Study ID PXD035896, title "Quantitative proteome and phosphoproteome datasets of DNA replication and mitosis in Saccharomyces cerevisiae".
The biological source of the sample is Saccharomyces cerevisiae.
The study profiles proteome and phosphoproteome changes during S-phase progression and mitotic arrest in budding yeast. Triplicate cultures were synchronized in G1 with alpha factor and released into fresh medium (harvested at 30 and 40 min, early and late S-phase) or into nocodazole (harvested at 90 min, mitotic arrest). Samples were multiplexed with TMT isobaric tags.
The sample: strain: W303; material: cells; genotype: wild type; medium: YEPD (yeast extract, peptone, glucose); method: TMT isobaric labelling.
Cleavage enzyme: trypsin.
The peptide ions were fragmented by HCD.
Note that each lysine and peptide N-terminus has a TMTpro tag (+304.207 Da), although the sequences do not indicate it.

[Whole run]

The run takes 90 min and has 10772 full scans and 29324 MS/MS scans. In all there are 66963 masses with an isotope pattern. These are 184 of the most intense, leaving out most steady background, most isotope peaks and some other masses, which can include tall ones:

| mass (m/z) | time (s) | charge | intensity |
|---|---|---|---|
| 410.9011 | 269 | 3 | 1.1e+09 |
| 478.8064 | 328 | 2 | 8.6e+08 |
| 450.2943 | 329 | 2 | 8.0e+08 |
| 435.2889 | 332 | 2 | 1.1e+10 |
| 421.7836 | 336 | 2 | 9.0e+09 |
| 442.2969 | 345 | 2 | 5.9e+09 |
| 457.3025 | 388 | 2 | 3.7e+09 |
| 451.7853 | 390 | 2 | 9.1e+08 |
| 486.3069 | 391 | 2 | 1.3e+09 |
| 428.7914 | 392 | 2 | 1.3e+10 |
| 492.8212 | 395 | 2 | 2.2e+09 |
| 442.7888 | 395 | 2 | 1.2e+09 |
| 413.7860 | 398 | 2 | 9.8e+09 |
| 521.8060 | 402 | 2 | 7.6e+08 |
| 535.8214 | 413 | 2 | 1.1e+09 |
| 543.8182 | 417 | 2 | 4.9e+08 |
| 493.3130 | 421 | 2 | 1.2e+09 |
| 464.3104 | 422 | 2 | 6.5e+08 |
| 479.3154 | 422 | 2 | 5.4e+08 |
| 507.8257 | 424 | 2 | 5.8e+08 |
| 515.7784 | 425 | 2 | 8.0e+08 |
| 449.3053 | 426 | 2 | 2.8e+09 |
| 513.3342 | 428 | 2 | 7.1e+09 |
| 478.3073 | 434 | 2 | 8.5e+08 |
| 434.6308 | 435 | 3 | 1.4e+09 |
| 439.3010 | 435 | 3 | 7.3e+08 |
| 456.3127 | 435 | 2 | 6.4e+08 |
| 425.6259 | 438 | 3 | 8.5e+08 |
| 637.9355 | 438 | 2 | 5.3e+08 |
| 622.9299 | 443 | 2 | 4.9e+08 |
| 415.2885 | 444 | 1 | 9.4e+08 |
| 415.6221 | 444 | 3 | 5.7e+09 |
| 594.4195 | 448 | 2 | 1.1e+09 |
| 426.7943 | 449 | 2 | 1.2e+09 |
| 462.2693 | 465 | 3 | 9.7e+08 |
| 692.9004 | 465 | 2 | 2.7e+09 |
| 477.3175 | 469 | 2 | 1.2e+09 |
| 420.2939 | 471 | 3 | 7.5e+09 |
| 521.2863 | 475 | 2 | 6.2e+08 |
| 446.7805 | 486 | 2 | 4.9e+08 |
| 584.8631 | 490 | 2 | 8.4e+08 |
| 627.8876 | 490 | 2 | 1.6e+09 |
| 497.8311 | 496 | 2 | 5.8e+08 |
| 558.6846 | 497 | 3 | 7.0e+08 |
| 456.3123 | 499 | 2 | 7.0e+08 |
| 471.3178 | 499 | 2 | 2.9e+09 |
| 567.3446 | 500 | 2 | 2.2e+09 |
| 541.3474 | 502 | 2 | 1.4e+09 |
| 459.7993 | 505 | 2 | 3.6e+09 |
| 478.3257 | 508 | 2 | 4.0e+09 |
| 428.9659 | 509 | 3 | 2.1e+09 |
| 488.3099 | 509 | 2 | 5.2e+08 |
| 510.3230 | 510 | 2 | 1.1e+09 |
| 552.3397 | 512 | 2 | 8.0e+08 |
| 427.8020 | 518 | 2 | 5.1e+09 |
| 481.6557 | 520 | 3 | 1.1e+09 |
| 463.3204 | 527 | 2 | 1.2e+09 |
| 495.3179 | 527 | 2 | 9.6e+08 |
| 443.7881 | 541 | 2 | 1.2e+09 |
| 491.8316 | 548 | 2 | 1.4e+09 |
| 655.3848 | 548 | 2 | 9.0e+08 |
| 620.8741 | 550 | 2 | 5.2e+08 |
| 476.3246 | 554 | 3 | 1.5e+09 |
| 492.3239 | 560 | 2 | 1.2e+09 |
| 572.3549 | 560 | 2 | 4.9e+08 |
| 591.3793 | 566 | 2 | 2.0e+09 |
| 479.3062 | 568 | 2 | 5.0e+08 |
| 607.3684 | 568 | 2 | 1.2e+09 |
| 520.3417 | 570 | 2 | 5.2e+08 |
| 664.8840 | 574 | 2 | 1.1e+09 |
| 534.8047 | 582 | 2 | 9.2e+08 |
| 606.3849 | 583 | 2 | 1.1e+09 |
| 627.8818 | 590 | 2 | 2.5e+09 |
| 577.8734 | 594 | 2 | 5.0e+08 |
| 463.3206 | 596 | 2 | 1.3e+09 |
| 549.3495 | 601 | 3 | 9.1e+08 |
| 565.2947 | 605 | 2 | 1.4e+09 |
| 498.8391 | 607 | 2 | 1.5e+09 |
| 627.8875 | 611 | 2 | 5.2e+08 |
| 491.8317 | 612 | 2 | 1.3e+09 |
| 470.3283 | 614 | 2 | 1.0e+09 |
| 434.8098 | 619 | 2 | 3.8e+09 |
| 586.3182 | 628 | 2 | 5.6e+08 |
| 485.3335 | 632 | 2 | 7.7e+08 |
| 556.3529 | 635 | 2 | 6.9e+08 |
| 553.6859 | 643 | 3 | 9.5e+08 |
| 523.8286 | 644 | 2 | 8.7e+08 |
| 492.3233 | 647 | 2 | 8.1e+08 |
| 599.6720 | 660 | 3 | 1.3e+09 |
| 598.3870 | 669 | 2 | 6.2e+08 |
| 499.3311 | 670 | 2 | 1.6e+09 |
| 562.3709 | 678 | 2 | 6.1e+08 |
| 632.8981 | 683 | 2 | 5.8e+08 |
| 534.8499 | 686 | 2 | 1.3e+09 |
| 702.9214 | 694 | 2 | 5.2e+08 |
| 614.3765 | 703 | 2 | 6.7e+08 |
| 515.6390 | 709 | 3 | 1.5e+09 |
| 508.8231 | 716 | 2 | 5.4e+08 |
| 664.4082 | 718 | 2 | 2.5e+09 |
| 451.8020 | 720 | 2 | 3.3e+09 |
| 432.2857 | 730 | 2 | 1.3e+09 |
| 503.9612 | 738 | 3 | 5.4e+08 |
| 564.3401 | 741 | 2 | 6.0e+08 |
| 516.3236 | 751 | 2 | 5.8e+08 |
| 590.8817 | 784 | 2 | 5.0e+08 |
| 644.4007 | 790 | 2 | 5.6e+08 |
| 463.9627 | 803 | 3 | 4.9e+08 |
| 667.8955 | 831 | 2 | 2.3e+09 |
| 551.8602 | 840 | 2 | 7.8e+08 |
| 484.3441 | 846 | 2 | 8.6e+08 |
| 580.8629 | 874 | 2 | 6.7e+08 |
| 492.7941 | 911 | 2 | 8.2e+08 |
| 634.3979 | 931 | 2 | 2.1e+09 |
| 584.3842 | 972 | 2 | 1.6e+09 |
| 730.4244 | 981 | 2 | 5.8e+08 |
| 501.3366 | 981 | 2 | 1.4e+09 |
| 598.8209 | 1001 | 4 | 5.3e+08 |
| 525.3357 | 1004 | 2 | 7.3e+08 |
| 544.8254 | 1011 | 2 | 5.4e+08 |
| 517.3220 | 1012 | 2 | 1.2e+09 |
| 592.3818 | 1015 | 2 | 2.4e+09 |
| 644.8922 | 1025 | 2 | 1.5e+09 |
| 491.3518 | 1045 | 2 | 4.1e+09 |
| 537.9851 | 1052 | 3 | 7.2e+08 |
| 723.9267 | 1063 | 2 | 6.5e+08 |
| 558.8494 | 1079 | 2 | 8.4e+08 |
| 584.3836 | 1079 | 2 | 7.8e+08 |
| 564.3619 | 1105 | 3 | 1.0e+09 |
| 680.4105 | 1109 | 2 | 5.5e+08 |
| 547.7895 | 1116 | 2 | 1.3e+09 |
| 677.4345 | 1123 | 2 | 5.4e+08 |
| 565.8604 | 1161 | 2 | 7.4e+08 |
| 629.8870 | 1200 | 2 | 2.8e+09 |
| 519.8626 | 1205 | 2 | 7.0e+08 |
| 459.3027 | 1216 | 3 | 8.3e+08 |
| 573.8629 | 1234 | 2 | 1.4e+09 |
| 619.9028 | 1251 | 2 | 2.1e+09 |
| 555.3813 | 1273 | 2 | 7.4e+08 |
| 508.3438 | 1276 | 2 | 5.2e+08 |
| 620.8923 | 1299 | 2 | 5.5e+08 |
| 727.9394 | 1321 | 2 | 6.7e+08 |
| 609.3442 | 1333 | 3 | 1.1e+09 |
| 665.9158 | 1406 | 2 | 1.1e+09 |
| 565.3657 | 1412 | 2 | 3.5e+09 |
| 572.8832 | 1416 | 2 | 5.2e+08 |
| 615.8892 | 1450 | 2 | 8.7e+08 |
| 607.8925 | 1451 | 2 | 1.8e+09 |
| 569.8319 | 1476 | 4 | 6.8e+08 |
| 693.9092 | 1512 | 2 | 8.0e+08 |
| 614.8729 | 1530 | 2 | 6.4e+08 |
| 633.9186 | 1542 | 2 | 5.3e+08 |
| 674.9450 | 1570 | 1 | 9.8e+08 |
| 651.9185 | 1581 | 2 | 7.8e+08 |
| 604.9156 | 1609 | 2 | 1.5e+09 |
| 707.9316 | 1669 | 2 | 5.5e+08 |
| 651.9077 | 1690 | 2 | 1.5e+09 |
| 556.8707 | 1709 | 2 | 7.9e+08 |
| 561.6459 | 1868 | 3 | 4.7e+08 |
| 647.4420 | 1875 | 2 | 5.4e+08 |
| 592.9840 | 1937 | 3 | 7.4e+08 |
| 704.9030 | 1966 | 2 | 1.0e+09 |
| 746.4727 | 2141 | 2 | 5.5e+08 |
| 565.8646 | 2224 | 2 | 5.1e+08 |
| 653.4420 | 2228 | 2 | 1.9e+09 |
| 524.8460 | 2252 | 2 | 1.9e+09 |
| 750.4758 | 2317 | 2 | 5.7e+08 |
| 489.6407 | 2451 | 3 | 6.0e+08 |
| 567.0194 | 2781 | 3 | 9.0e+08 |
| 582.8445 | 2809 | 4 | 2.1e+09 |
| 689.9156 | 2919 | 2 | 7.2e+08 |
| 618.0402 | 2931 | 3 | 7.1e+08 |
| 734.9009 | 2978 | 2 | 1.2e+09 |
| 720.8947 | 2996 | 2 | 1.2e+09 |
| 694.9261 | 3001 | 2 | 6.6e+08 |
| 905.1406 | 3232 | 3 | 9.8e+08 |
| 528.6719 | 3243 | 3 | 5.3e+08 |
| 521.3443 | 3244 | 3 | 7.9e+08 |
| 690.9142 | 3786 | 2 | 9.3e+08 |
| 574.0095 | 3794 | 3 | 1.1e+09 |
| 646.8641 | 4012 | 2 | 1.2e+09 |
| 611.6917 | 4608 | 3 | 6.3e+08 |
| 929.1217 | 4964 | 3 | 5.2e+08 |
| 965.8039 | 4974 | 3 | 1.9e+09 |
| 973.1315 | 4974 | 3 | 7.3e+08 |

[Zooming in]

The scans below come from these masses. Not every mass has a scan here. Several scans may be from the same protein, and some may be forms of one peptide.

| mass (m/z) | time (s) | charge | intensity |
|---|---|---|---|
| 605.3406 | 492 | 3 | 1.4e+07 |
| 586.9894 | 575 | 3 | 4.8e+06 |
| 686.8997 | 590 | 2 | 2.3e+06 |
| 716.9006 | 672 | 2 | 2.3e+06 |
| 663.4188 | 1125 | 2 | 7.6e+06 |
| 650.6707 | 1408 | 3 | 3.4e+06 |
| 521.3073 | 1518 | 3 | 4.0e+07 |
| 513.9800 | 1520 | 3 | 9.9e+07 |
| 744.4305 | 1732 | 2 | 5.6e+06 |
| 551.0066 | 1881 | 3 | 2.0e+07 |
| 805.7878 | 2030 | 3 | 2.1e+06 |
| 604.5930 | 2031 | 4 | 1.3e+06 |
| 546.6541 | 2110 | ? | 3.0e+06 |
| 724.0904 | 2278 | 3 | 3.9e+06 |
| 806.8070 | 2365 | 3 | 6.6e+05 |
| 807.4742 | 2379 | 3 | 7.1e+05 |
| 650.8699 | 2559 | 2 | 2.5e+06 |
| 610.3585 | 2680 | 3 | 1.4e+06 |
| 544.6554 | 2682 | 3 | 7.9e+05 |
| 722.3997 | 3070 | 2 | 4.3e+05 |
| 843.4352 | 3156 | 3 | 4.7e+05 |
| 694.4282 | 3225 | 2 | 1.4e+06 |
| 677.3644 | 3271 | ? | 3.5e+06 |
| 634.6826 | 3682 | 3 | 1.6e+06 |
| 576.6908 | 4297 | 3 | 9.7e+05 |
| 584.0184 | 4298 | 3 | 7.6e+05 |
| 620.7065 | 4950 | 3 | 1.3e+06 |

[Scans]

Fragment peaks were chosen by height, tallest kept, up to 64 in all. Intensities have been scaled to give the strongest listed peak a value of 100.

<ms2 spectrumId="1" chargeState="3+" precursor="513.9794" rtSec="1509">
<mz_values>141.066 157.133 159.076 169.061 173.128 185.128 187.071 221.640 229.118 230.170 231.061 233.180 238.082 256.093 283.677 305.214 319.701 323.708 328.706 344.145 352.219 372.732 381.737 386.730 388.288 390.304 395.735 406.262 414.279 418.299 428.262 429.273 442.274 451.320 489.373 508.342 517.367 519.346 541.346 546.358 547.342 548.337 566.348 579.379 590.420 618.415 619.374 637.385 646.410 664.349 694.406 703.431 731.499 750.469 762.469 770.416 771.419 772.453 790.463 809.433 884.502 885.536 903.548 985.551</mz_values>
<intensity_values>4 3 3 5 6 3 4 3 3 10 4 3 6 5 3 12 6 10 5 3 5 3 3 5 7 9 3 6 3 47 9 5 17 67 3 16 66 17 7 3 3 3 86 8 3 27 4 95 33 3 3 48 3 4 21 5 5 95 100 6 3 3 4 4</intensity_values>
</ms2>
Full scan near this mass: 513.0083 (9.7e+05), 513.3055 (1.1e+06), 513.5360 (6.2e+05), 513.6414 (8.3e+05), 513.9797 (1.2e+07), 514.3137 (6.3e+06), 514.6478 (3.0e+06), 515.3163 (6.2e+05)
Best candidate: LVEGSIADK (99%)
Annotation: 790.46 [b5+], 772.45 [b5-H2O+], 637.39 [y3+], 566.35 [y2+], 451.32 [y1+], 517.37 [b2+], 703.43 [b4+], 418.30 [b1+], 646.41 [b3+], 618.42 [a3+], 762.47 [a5+], 305.21 [cleaved tag], 390.30 [a1+], 169.06 [int EG-H2O], 187.07 [int EG], 750.47 [y4+], 903.55 [b6+], 619.37 [y3-H2O+], 489.37 [a2+], 159.08 [int EG-CO], 157.13 [int IA-CO], 548.34 [y2-H2O+], 885.54 [b6-H2O+], 229.12 [int VE], 283.68 [y2++], 185.13 [int IA]

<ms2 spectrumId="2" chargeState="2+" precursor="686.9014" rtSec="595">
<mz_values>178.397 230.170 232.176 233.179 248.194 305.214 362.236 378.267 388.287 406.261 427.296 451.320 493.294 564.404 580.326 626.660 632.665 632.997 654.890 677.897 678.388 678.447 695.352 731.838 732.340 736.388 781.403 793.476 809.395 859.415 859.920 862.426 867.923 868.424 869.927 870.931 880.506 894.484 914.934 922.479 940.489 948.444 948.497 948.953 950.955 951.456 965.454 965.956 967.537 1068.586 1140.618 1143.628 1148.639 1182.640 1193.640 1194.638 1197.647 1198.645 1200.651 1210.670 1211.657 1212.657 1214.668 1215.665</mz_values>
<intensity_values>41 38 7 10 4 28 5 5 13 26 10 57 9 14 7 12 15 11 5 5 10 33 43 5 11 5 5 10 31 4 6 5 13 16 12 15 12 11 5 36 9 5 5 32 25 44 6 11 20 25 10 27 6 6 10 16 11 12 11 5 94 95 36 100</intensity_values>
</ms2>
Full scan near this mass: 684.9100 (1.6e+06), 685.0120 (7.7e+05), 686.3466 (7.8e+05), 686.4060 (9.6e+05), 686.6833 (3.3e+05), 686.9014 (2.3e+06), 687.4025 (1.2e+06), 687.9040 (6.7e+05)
Best candidate: TSSDNKI (35%); TSSDKNI (10%)
The peaks leave doubt about the order of one residue pair.
Annotation (best match): 695.35 [b4+], 678.45 [y3+], 809.40 [b5+], 305.21 [cleaved tag], 406.26 [b1+], 967.54 [y6+], 564.40 [y2+], 880.51 [y5+], 793.48 [y4+], 678.39 [precursor-NH3++], 493.29 [b2+], 580.33 [b3+], 378.27 [a1+], 781.40 [a5+], 677.90 [precursor-H2O++]

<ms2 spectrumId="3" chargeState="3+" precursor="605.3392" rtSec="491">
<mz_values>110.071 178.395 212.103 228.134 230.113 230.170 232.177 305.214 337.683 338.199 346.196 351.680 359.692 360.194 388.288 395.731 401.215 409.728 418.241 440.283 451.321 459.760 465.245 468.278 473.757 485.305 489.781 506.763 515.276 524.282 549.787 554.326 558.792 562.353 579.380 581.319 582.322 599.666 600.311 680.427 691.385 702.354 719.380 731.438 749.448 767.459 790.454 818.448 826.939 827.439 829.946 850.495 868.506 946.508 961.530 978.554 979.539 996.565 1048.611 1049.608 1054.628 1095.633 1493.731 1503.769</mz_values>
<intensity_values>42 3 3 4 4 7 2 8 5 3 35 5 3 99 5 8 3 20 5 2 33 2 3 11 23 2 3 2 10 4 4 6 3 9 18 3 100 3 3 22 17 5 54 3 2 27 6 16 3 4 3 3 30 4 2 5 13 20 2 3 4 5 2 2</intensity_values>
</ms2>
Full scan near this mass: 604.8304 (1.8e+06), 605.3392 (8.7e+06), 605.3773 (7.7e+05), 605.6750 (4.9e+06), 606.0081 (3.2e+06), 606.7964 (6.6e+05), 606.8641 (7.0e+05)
Best candidate: YNHVQTSTQK (99%)
Annotation: 582.32 [b2+], 360.19 [b3++], 719.38 [b3+], 110.07 [imm. H], 451.32 [y1+], 868.51 [y5+], 767.46 [y4+], 473.76 [b5++], 680.43 [y3+], 409.73 [b4++], 996.57 [y6+], 579.38 [y2+], 691.39 [a3+], 818.45 [b4+], 979.54 [y6-NH3+], 468.28 [b1+], 515.28 [b6-H2O++], 562.35 [y2-NH3+], 305.21 [cleaved tag], 790.45 [a4+], 554.33 [a2+], 702.35 [b3-NH3+], 978.55 [y6-H2O+], 1095.63 [y7+], 351.68 [b3-NH3++], 230.11 [int QT], 524.28 [b6++], 228.13 [int VQ], 946.51 [b5+], 489.78 [y6-H2O++], 465.25 [b5-NH3++], 558.79 [b7-H2O++], 850.50 [y5-H2O+], 599.67 [precursor-NH3+++], 212.10 [int QT-H2O], 401.22 [b4-NH3++], 440.28 [a1+], 749.45 [y4-H2O+]

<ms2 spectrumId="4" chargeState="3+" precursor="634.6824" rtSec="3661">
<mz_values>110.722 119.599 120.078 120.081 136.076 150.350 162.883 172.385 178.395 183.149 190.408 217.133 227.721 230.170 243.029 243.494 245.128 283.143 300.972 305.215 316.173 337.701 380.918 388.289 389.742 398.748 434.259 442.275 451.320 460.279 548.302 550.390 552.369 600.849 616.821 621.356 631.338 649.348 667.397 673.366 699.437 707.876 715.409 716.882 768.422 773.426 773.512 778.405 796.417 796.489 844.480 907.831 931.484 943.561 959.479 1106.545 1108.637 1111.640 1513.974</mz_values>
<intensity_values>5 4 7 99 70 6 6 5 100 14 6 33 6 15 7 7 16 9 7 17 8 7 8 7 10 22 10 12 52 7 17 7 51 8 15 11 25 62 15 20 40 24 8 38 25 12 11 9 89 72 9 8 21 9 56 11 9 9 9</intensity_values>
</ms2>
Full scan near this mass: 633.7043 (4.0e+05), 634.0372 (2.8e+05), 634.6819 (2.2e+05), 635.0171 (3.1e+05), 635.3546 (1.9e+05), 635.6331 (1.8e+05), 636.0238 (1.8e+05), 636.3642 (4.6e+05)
Best candidate: ENTFYFPFTK (99%)
Annotation: 120.08 [imm. F], 796.42 [b4+], 796.49 [y4+], 136.08 [imm. Y], 649.35 [b3+], 959.48 [b5+], 451.32 [y1+], 552.37 [y2+], 699.44 [y3+], 217.13 [int FP-CO], 768.42 [a4+], 631.34 [b3-H2O+], 398.75 [y4++], 931.48 [a5+], 548.30 [b2+], 305.22 [cleaved tag], 245.13 [int FP], 1106.55 [b6+], 621.36 [a3+], 389.74 [y4-H2O++], 434.26 [b1+], 778.41 [b4-H2O+], 943.56 [y5+]

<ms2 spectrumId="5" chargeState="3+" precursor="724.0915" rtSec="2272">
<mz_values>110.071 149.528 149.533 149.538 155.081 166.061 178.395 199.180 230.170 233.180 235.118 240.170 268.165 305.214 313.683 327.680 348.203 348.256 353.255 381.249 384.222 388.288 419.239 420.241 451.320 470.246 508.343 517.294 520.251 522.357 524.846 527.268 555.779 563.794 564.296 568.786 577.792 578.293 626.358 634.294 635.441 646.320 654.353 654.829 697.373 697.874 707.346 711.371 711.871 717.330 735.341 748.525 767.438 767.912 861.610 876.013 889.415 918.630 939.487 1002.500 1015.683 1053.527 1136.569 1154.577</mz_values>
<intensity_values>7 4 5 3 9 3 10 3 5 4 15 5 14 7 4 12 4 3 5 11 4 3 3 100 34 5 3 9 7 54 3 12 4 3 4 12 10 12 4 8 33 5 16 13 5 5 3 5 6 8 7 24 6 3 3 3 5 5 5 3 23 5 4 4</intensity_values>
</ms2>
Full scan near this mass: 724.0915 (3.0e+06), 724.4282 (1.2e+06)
Best candidate: DPHLGDNTPGILIAK isolated at M+1 (99%)
Annotation: 420.24 [b1+], 522.36 [y2+], 451.32 [y1+], 635.44 [y3+], 748.53 [y4+], 1015.68 [y7+], 654.35 [b3+], 235.12 [int PH], 268.17 [int PGI], 654.83 [b10++], 327.68 [b3++], 568.79 [b8-H2O++], 527.27 [b7++], 578.29 [b8++ isotope], 381.25 [int PGIL], 577.79 [b8++], 155.08 [int PG], 517.29 [b2+], 634.29 [int PHLGDN], 305.21 [cleaved tag], 520.25 [int PHLGD], 110.07 [imm. H], 711.87 [b11++ isotope], 767.44 [b4+], 939.49 [b6+], 470.25 [b6++], 646.32 [b10-NH3++], 918.63 [y6+], 711.37 [b11++], 1053.53 [b7+], 384.22 [b4++], 626.36 [a3+], 1154.58 [b8+], 348.20 [int PHL], 1136.57 [b8-H2O+], 767.91 [b12++], 508.34 [y7++], 861.61 [y5+]

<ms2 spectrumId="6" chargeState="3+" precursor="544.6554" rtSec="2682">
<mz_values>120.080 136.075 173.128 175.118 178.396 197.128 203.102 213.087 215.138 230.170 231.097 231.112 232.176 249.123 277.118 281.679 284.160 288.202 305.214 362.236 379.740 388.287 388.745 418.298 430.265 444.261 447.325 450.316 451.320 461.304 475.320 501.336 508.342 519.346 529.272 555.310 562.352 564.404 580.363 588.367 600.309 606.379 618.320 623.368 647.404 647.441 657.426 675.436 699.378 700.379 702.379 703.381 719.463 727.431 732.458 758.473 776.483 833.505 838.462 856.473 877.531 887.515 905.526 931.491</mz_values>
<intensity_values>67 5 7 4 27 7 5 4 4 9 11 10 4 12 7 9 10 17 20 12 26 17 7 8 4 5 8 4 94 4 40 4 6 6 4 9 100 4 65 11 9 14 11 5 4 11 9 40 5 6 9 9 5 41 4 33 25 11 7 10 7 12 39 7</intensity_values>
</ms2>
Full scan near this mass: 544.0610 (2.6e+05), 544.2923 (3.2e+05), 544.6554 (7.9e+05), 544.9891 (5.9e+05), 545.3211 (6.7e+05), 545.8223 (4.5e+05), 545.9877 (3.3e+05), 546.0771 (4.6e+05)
Best candidate: GISLTEFEK (99%)
Annotation: 562.35 [b3+], 451.32 [y1+], 120.08 [imm. F], 580.36 [y2+], 727.43 [y3+], 675.44 [b4+], 475.32 [b2+], 905.53 [b6+], 758.47 [b5-H2O+], 776.48 [b5+], 305.21 [cleaved tag], 249.12 [int EF-CO], 362.24 [b1+], 887.52 [b6-H2O+], 231.10 [int TE], 647.44 [a4+], 856.47 [y4+], 657.43 [b4-H2O+], 281.68 [y2-H2O++], 447.33 [a2+], 838.46 [y4-H2O+], 277.12 [int EF], 197.13 [int LT-H2O], 877.53 [a6+], 203.10 [int TE-CO], 213.09 [int TE-H2O], 215.14 [int LT]

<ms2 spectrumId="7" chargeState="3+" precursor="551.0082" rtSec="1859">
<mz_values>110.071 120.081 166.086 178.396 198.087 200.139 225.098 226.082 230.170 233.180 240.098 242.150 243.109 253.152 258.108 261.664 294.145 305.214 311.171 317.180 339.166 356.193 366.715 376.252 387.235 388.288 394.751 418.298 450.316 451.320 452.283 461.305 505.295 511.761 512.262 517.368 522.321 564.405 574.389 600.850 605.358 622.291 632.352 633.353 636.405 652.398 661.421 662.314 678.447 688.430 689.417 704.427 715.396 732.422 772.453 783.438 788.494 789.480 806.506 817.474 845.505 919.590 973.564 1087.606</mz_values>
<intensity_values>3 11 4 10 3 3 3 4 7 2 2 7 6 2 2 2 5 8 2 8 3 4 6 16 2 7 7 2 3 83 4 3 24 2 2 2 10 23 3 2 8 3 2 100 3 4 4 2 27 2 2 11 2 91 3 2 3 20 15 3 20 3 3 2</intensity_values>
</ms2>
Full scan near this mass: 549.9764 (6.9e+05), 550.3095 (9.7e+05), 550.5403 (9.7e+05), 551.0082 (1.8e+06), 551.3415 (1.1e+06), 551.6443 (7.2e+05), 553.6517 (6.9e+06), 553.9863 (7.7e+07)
Best candidate: AEQVIQNIK (99%)
Annotation: 633.35 [b3+], 732.42 [b4+], 451.32 [y1+], 678.45 [y3+], 505.30 [b2+], 564.41 [y2+], 789.48 [y4-NH3+], 845.51 [b5+], 376.25 [b1+], 806.51 [y4+], 704.43 [a4+], 305.21 [cleaved tag], 605.36 [a3+], 242.15 [int IQ], 243.11 [int QN], 661.42 [y3-NH3+], 356.19 [int IQN], 973.56 [b6+], 788.49 [y4-H2O+], 919.59 [y5+], 1087.61 [b7+], 715.40 [b4-NH3+], 240.10 [int EQ-H2O], 258.11 [int EQ]

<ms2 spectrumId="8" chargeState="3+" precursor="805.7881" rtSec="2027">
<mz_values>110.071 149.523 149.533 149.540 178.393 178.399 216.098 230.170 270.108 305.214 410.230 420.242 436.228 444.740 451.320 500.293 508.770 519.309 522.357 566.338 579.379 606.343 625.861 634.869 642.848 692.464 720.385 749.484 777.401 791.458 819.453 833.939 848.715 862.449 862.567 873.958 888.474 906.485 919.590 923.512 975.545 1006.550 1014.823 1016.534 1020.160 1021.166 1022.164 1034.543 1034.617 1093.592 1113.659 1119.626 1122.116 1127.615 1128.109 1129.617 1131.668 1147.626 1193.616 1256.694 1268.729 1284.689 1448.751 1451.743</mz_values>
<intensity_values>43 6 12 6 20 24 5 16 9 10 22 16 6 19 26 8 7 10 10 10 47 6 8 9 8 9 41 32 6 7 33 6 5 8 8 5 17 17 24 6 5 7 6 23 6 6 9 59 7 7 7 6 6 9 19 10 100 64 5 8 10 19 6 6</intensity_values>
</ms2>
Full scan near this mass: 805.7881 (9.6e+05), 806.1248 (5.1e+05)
Best candidate: DVSNVSQIHPDGLGIGAK (99%)
Annotation: 1131.67 [y9+], 1147.63 [b8+], 1034.54 [b7+], 579.38 [y3+], 110.07 [imm. H], 720.39 [b4+], 819.45 [b5+], 749.48 [y5+], 451.32 [y1+], 919.59 [y7+], 1016.53 [b7-H2O+], 1284.69 [b9+], 906.49 [b6+], 888.47 [b6-H2O+], 420.24 [b1+], 305.21 [cleaved tag], 566.34 [y9++], 519.31 [b2+], 1268.73 [y10+], 522.36 [y2+], 1129.62 [b8-H2O+], 692.46 [y4+], 634.87 [y10++], 270.11 [int PDG], 862.45 [b14++], 642.85 [b9++], 625.86 [y10-H2O++], 862.57 [y6+], 1256.69 [a9+], 791.46 [a5+], 1006.55 [a7+], 1034.62 [y8+], 1113.66 [y9-H2O+], 606.34 [b3+], 1119.63 [a8+], 833.94 [b13++], 777.40 [b12++], 216.10 [int SQ]

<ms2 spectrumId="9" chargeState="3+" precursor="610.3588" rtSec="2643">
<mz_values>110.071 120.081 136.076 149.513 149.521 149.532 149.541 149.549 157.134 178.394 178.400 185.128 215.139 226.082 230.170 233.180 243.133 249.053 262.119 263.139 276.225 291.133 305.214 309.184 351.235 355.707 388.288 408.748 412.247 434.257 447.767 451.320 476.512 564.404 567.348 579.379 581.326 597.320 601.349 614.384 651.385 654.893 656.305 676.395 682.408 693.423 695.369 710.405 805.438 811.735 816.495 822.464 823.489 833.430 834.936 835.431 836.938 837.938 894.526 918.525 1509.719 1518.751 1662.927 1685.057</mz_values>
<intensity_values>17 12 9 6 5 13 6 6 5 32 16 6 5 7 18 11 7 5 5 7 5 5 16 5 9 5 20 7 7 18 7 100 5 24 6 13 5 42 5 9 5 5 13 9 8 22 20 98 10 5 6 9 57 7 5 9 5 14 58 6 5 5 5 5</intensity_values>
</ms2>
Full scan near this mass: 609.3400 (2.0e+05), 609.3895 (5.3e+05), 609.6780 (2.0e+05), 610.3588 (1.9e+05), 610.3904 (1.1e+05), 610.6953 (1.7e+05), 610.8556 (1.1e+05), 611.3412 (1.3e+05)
Best candidate: EYILALENQK (99%)
Annotation: 451.32 [y1+], 710.41 [b3+], 894.53 [b5+], 823.49 [b4+], 597.32 [b2+], 693.42 [y3+], 434.26 [b1+], 305.21 [cleaved tag], 579.38 [y2+], 805.44 [y4-NH3+], 676.40 [y3-NH3+], 136.08 [imm. Y], 822.46 [y4+], 682.41 [a3+], 243.13 [int LE], 185.13 [int LA], 918.53 [y5-NH3+], 157.13 [int LA-CO], 215.14 [int LE-CO]

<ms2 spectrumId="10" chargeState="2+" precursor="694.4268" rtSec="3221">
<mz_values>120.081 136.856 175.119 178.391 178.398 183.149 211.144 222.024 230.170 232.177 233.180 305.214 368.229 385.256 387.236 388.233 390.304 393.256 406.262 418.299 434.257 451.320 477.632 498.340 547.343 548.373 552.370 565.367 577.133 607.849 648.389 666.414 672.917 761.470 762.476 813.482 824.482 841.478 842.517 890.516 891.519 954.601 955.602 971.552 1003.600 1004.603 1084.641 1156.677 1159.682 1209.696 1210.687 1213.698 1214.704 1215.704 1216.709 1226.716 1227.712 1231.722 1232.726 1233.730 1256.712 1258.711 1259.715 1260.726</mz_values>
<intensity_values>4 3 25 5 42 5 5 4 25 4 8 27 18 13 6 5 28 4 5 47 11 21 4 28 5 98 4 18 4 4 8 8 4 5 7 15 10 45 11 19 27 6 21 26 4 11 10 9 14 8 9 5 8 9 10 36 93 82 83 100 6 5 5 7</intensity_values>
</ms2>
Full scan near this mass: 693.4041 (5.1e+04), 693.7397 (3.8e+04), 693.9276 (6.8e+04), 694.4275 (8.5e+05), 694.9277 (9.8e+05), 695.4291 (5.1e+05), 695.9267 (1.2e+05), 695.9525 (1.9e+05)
Best candidate: ELTIEIPLR (90%)
Annotation: 498.34 [y4+], 305.21 [cleaved tag], 175.12 [y1+], 890.52 [b5+], 368.23 [y3-NH3+], 385.26 [y3+], 434.26 [b1+], 824.48 [y7-NH3+], 648.39 [b3+], 954.60 [y8+], 547.34 [b2+], 406.26 [a1+], 761.47 [b4+], 1003.60 [b6+]

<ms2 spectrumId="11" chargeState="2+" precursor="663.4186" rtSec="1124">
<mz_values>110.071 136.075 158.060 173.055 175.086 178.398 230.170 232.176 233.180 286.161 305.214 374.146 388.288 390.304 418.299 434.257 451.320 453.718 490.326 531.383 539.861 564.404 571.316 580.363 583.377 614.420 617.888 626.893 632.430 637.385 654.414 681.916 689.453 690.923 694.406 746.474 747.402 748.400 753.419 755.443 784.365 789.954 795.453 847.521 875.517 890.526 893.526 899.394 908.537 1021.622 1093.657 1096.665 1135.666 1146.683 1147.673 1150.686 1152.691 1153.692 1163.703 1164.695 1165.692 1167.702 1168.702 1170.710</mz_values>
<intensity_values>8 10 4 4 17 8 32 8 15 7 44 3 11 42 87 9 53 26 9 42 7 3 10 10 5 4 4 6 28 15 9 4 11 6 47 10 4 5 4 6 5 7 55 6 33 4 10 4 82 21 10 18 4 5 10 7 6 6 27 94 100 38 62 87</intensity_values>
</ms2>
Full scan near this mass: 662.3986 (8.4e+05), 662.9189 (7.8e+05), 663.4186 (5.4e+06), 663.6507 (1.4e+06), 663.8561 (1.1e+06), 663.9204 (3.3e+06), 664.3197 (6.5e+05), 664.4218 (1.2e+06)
Best candidate: ILTGGEK (99%)
Annotation: 418.30 [b1+], 908.54 [y6+], 795.45 [y5+], 451.32 [y1+], 694.41 [y4+], 305.21 [cleaved tag], 390.30 [a1+], 531.38 [b2+], 875.52 [b6+], 632.43 [b3+], 637.39 [y3+], 689.45 [b4+], 580.36 [y2+], 746.47 [b5+], 654.41 [precursor-H2O++], 847.52 [a6+], 614.42 [b3-H2O+], 890.53 [y6-H2O+]

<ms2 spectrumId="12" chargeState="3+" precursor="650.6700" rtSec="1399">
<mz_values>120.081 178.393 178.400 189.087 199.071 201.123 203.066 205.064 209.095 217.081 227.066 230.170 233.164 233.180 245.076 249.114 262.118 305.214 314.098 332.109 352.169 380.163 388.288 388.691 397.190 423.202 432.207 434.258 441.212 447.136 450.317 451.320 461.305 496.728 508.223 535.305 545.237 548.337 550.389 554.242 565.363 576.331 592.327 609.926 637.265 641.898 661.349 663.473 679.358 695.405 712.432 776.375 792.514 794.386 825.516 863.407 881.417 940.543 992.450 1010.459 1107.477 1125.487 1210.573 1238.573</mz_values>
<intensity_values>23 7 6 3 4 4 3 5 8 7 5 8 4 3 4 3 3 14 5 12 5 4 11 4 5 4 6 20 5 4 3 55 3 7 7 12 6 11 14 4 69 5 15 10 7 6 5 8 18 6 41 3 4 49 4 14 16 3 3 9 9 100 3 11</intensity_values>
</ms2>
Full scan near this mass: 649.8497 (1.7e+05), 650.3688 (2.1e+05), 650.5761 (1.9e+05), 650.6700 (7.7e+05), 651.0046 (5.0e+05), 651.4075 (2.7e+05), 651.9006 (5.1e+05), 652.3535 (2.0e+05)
Best candidate: ETGSDSEDLFNK (99%)
Annotation: 1125.49 [b8+], 565.36 [y2+], 451.32 [y1+], 794.39 [b5+], 712.43 [y3+], 120.08 [imm. F], 434.26 [b1+], 679.36 [b4+], 881.42 [b6+], 592.33 [b3+], 863.41 [b6-H2O+], 305.21 [cleaved tag], 332.11 [int DSE], 535.31 [b2+], 548.34 [y2-NH3+], 1238.57 [b9+], 1010.46 [b7+], 1107.48 [b8-H2O+], 217.08 [int SE], 695.41 [y3-NH3+], 661.35 [b4-H2O+], 314.10 [int DSE-H2O], 227.07 [int ED-H2O], 245.08 [int ED], 199.07 [int SE-H2O], 825.52 [y4+], 447.14 [int DSED], 940.54 [y5+], 203.07 [int SD], 189.09 [int SE-CO], 776.38 [b5-H2O+], 262.12 [int FN], 1210.57 [a9+], 992.45 [b7-H2O+]

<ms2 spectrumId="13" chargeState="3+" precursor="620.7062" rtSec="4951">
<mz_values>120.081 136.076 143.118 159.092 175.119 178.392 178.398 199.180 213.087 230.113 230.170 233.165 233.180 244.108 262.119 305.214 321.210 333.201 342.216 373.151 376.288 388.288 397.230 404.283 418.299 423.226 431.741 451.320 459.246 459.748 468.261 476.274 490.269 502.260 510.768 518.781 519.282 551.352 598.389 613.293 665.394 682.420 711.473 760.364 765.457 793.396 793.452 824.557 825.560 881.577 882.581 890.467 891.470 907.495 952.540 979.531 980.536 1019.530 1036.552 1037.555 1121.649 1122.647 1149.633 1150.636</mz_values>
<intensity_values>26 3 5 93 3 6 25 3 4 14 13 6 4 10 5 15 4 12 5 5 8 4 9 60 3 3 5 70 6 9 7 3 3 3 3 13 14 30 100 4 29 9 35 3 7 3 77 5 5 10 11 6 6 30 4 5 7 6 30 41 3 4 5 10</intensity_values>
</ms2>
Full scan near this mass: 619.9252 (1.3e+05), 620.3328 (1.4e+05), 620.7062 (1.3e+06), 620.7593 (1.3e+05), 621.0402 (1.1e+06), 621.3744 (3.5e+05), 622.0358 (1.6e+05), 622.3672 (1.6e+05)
Best candidate: VFNQWGLLFK (99%)
Annotation: 598.39 [y2+], 159.09 [imm. W], 793.45 [b4+], 451.32 [y1+], 404.28 [b1+], 711.47 [y3+], 551.35 [b2+], 1036.55 [b6+], 665.39 [b3+], 120.08 [imm. F], 305.21 [cleaved tag], 882.58 [y5+ isotope], 881.58 [y5+], 244.11 [int WG], 376.29 [a1+], 765.46 [a4+], 1019.53 [b6-NH3+], 262.12 [int FN], 1149.63 [b7+], 979.53 [b5+], 825.56 [y4+ isotope], 824.56 [y4+], 1122.65 [a7+ isotope], 1121.65 [a7+]

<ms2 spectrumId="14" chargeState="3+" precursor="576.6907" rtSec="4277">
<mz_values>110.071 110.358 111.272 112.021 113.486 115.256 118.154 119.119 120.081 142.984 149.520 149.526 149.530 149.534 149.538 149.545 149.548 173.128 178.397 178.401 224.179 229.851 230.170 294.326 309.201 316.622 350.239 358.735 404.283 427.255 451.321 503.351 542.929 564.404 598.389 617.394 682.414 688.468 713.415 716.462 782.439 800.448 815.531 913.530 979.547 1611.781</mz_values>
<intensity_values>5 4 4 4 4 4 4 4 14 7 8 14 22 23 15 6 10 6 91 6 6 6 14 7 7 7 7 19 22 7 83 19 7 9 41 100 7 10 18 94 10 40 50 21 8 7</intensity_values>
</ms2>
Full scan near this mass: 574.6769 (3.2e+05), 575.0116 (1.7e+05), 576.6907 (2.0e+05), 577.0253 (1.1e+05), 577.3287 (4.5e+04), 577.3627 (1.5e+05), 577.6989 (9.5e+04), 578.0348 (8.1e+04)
Best candidate: VVNVVLSDFK (99%)
Annotation: 617.39 [b3+], 716.46 [b4+], 451.32 [y1+], 815.53 [b5+], 598.39 [y2+], 800.45 [y4+], 404.28 [b1+], 913.53 [y5+], 503.35 [b2+], 713.42 [y3+], 120.08 [imm. F], 688.47 [a4+], 782.44 [y4-H2O+]

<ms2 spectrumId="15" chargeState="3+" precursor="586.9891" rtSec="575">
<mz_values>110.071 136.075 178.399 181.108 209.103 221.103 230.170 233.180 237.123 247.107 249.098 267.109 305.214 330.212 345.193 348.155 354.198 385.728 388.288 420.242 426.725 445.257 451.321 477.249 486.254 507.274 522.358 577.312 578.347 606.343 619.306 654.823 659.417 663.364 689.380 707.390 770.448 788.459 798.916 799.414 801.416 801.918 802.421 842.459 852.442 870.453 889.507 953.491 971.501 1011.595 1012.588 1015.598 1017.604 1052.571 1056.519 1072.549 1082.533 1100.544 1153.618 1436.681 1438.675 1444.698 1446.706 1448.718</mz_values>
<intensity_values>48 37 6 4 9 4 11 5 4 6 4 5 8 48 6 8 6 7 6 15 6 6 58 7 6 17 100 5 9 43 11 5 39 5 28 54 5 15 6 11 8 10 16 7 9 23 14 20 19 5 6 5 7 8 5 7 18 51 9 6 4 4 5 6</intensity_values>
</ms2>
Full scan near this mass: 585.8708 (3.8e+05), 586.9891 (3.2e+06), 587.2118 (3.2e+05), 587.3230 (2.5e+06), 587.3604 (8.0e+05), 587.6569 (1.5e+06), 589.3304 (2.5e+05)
Best candidate: DSVTYTEHAK (99%)
Annotation: 522.36 [y2+], 451.32 [y1+], 707.39 [b4+], 1100.54 [b7+], 110.07 [imm. H], 330.21 [y3++], 606.34 [b3+], 659.42 [y3+], 136.08 [imm. Y], 689.38 [b4-H2O+], 870.45 [b5+], 953.49 [b6-H2O+], 971.50 [b6+], 1082.53 [b7-H2O+], 507.27 [b2+], 420.24 [b1+], 788.46 [y4+], 889.51 [y5+], 619.31 [b8++], 1153.62 [y7+], 578.35 [a3+], 209.10 [int HA], 852.44 [b5-H2O+], 305.21 [cleaved tag], 1052.57 [y6+], 1072.55 [a7+], 385.73 [y4-H2O++], 842.46 [a5+], 445.26 [y5++], 267.11 [int EH], 577.31 [y7++], 654.82 [b9++], 770.45 [y4-H2O+], 249.10 [int EH-H2O], 181.11 [int HA-CO]

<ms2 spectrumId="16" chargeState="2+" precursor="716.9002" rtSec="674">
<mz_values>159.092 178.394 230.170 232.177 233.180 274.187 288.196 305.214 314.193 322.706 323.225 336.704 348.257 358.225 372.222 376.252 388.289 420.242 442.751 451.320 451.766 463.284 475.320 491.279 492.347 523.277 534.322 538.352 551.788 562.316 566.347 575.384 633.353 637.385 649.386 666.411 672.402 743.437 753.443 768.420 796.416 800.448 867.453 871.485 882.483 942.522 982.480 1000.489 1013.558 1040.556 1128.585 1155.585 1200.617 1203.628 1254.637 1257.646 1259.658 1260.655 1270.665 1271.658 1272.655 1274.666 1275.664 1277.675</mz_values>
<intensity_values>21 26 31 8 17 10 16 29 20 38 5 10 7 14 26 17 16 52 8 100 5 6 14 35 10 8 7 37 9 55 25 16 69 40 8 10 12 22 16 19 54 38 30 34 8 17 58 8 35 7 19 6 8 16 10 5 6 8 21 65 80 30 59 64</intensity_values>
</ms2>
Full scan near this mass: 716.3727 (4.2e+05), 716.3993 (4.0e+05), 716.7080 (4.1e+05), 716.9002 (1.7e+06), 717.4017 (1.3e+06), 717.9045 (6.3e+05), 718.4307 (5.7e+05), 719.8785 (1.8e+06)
Best candidate: DAAAYADK (99%)
Annotation: 451.32 [y1+], 633.35 [b4+], 982.48 [b7+], 562.32 [b3+], 796.42 [b5+], 420.24 [b1+], 637.39 [y3+], 800.45 [y4+], 491.28 [b2+], 1013.56 [y7+], 871.49 [y5+], 867.45 [b6+], 305.21 [cleaved tag], 566.35 [y2+], 768.42 [a5+], 942.52 [y6+], 534.32 [a3+], 463.28 [a2+]

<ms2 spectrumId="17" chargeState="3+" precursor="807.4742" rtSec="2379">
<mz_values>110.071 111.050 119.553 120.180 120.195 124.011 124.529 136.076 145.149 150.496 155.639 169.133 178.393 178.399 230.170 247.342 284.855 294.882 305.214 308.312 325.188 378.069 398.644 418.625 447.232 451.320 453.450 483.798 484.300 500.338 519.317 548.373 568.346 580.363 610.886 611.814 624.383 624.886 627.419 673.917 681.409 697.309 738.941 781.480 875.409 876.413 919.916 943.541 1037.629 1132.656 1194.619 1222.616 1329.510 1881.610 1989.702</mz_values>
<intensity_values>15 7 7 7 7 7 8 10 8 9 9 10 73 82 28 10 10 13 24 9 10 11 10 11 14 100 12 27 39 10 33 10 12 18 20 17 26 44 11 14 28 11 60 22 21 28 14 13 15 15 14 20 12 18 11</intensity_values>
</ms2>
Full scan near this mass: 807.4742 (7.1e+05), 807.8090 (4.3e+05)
Best candidate: KNDAPLVEYVTEK isolated at M+2 (99%)
Annotation: 451.32 [y1+], 624.89 [b6++ isotope], 484.30 [b3++ isotope], 519.32 [b4++], 681.41 [y3+], 483.80 [b3++], 624.38 [b6++], 305.21 [cleaved tag], 580.36 [y2+], 1037.63 [b4+], 673.92 [b7++], 943.54 [y5+], 136.08 [imm. Y]

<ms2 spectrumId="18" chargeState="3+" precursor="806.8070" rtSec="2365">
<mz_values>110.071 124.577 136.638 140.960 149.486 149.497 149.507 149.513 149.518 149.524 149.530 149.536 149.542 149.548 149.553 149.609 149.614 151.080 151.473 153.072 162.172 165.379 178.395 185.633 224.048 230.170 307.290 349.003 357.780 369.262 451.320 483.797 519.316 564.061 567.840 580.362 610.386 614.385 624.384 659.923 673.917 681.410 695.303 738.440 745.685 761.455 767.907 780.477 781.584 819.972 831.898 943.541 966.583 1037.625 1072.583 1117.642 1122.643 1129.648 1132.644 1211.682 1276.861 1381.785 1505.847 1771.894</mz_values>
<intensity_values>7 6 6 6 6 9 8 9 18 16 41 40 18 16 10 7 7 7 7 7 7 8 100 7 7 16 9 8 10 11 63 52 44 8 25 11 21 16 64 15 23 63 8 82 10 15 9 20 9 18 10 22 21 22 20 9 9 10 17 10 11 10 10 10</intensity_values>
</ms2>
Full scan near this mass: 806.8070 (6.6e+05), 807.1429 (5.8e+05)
Best candidate: KNDAPLVEYVTEK (99%)
Annotation: 738.44 [b8++], 624.38 [b6++], 681.41 [y3+], 451.32 [y1+], 483.80 [b3++], 519.32 [b4++], 567.84 [b5++], 673.92 [b7++], 1037.63 [b4+], 943.54 [y5+], 966.58 [b3+], 1072.58 [y6+], 780.48 [y4+], 819.97 [b9++], 580.36 [y2+], 369.26 [b1++], 1381.79 [y9+], 1117.64 [b5-NH3+]

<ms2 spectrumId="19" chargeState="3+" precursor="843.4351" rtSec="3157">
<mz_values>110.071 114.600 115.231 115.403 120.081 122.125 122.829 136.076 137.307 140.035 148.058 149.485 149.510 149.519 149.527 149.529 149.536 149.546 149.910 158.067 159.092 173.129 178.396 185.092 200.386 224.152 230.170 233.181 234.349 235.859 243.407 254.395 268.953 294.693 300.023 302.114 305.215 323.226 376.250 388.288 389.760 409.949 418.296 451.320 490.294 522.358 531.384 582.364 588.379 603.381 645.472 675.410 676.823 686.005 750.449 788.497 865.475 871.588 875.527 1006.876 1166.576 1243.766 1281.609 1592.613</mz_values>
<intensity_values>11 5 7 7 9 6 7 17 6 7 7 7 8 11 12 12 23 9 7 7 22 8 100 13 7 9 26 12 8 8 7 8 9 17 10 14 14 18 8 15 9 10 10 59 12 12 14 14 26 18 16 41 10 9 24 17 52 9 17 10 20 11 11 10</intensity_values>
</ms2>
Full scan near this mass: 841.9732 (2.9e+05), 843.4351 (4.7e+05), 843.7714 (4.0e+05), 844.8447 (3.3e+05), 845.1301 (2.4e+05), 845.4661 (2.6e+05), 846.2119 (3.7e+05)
Best candidate: ANLFDWDDAETASLSHK (99%)
Annotation: 451.32 [y1+], 865.48 [b5+], 675.41 [y3+], 588.38 [y2+], 750.45 [b4+], 159.09 [imm. W], 1166.58 [b7+], 603.38 [b3+], 294.69 [y2++], 875.53 [y5+], 788.50 [y4+], 305.22 [cleaved tag], 490.29 [b2+], 110.07 [imm. H], 1281.61 [b8+], 120.08 [imm. F], 376.25 [b1+]

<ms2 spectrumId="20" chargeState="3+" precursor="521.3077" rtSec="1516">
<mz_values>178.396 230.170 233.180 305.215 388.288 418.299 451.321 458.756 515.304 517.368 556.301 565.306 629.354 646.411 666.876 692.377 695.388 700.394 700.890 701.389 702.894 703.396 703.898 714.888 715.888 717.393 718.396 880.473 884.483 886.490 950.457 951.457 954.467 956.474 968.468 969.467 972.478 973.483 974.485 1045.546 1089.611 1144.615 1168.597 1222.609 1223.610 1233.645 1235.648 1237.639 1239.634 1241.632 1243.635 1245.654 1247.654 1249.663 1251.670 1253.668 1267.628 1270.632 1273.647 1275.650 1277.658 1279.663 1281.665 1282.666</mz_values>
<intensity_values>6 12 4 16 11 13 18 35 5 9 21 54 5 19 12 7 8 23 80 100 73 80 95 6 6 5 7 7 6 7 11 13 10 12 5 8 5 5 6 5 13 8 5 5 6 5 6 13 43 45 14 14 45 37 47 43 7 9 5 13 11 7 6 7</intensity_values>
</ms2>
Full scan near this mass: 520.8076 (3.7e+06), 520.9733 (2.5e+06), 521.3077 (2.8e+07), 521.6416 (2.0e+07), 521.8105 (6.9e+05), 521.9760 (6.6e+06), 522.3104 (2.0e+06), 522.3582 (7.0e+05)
Best candidate: no reliable match

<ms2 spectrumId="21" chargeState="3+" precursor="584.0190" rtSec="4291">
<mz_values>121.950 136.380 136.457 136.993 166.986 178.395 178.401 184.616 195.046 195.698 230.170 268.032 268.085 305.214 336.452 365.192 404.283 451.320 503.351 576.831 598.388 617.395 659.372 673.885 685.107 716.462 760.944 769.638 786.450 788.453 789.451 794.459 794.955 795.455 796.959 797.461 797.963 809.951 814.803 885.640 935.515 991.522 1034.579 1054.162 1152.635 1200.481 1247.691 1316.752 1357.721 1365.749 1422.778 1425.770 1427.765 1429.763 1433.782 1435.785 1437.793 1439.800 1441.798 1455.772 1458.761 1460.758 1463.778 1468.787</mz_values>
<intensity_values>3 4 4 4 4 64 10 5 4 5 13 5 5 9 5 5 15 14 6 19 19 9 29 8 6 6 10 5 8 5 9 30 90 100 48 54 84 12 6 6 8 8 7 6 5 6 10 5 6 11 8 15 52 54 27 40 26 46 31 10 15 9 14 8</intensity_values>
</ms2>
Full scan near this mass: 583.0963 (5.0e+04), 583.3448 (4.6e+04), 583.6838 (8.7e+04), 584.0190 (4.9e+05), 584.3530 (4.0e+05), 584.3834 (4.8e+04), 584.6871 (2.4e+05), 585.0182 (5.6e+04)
Best candidate: VVNVVLSDFK, carrying a sodium ion in place of a proton (+21.982 Da) at an undetermined site (40%)
Annotation: 598.39 [y2+], 404.28 [b1+], 451.32 [y1+], 1247.69 [y8+], 305.21 [cleaved tag], 617.40 [b3+], 673.89 [y9++], 935.52 [y5+], 1034.58 [y6+], 716.46 [b4+], 503.35 [b2+]

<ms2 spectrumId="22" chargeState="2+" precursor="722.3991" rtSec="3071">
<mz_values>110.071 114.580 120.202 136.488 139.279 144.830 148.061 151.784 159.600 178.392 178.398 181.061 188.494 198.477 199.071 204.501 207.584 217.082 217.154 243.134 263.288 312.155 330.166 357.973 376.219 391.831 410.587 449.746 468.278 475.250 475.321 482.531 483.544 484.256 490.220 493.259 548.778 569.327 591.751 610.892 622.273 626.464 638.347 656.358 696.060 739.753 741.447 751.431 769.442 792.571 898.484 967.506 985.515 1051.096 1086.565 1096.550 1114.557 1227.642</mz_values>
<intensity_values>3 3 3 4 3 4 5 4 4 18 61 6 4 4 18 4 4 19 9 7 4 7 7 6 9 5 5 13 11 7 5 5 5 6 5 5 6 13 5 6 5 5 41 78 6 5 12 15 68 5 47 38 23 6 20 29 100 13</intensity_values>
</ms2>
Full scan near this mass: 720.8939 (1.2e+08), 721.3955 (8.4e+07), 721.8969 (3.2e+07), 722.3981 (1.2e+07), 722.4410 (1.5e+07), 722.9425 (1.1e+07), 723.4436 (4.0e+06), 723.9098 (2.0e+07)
Best candidate: YTSIESEIVV (99%)
Annotation: 1114.56 [b7+], 656.36 [b3+], 769.44 [b4+], 898.48 [b5+], 638.35 [b3-H2O+], 967.51 [b6-H2O+], 1096.55 [b7-H2O+], 985.52 [b6+], 1086.57 [a7+], 217.08 [int ES], 199.07 [int ES-H2O], 751.43 [b4-H2O+], 569.33 [b2+], 1227.64 [b8+], 741.45 [a4+], 468.28 [b1+], 217.15 [y2+], 330.17 [int SIE], 312.16 [int SIE-H2O], 243.13 [int IE]

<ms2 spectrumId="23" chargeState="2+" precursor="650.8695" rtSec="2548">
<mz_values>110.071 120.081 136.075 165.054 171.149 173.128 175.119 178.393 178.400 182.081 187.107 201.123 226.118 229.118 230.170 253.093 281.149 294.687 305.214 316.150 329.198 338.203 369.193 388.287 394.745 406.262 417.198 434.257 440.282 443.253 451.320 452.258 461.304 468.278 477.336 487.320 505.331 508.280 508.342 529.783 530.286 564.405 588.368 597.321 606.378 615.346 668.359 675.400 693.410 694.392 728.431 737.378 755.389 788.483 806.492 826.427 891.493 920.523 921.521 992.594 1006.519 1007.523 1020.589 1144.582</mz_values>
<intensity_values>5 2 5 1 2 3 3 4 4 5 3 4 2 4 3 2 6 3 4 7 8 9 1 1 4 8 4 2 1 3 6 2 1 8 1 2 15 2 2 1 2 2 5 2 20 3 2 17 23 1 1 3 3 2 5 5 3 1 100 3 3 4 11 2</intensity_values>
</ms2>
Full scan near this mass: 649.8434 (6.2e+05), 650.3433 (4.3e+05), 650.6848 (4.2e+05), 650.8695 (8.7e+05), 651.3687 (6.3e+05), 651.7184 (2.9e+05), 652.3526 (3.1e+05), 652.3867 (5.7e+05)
Best candidate: TVTSLDVVY (99%)
Annotation: 921.52 [b6+], 693.41 [b4+], 606.38 [b3+], 675.40 [b4-H2O+], 505.33 [b2+], 1020.59 [b7+], 406.26 [b1+], 316.15 [int SLD], 281.15 [y2+], 182.08 [y1+], 806.49 [b5+], 588.37 [b3-H2O+], 136.08 [imm. Y], 229.12 [int LD], 201.12 [int VT], 417.20 [int TSLD], 305.21 [cleaved tag], 173.13 [int VT-CO], 992.59 [a7+], 788.48 [b5-H2O+], 487.32 [b2-H2O+], 477.34 [a2+]

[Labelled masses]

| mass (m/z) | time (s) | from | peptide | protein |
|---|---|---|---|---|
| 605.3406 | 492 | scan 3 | YNHVQTSTQK | MRH1 (or a close relative) |
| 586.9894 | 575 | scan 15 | DSVTYTEHAK | HHF1 |
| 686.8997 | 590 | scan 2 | TSSDNKI (only a guess) | - |
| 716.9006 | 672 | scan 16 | DAAAYADK | ALD6 |
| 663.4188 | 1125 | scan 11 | ILTGGEK | ALD6 |
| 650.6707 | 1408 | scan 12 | ETGSDSEDLFNK | HPC2 |
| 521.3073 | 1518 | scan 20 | unlabelled | - |
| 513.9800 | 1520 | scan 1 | LVEGSIADK | HMF1 |
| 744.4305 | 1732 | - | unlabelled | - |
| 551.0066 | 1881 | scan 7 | AEQVIQNIK | HMF1 |
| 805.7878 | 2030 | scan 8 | DVSNVSQIHPDGLGIGAK | SPP2 |
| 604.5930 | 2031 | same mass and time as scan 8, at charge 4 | DVSNVSQIHPDGLGIGAK | SPP2 |
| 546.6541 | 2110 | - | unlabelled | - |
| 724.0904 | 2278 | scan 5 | DPHLGDNTPGILIAK isolated at M+1 | HPC2 |
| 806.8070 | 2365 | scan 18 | KNDAPLVEYVTEK | SPP2 |
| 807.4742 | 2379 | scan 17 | KNDAPLVEYVTEK isolated at M+2 | SPP2 |
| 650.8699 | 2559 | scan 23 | TVTSLDVVY | HHF1 |
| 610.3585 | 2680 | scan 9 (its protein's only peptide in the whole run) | EYILALENQK | GIP3 (rests on one peptide) |
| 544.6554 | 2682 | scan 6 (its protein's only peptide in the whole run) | GISLTEFEK | YDL157C (rests on one peptide) |
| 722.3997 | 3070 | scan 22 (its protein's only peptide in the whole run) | YTSIESEIVV | APE4 (rests on one peptide) |
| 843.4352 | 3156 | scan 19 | ANLFDWDDAETASLSHK | SPP2 |
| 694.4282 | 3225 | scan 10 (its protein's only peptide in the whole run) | ELTIEIPLR | YPS7 (rests on one peptide) |
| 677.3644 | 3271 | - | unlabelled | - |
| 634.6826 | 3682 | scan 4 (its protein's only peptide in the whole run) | ENTFYFPFTK | MNN9 (rests on one peptide) |
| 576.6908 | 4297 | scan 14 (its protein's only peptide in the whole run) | VVNVVLSDFK | AAT1 (rests on one peptide) |
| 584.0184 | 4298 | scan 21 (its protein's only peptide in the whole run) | VVNVVLSDFK with a sodium ion in place of a proton (+21.982 Da) (unlocalised) (only a guess) | AAT1, if the peptide is right (rests on one peptide) |
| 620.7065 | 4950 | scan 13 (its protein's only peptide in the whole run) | VFNQWGLLFK | GCD6 (rests on one peptide) |

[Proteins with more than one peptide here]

- Scans 1 and 7: 2 peptides of Protein HMF1 (HMF1, P40037). These scans cover residues 44-61 of its 129 residues.
- Scans 5 and 12: 2 peptides of Histone promoter control protein 2 (HPC2, Q01448). These scans cover residues 44-55 and 248-262 of its 625 residues.
- Scans 8, 17, 18 and 19: 3 peptides of Pre-mRNA-splicing factor SPP2 (SPP2, Q02521). These scans cover residues 30-46, 83-95 and 134-151 of its 185 residues.
- Scans 11 and 16: 2 peptides of Magnesium-activated aldehyde dehydrogenase, cytosolic (ALD6, P54115). These scans cover residues 135-142 and 372-378 of its 500 residues.
- Scans 15 and 23: 2 peptides of Histone H4 (HHF1, P02309). These scans cover residues 69-78 and 81-89 of its 103 residues.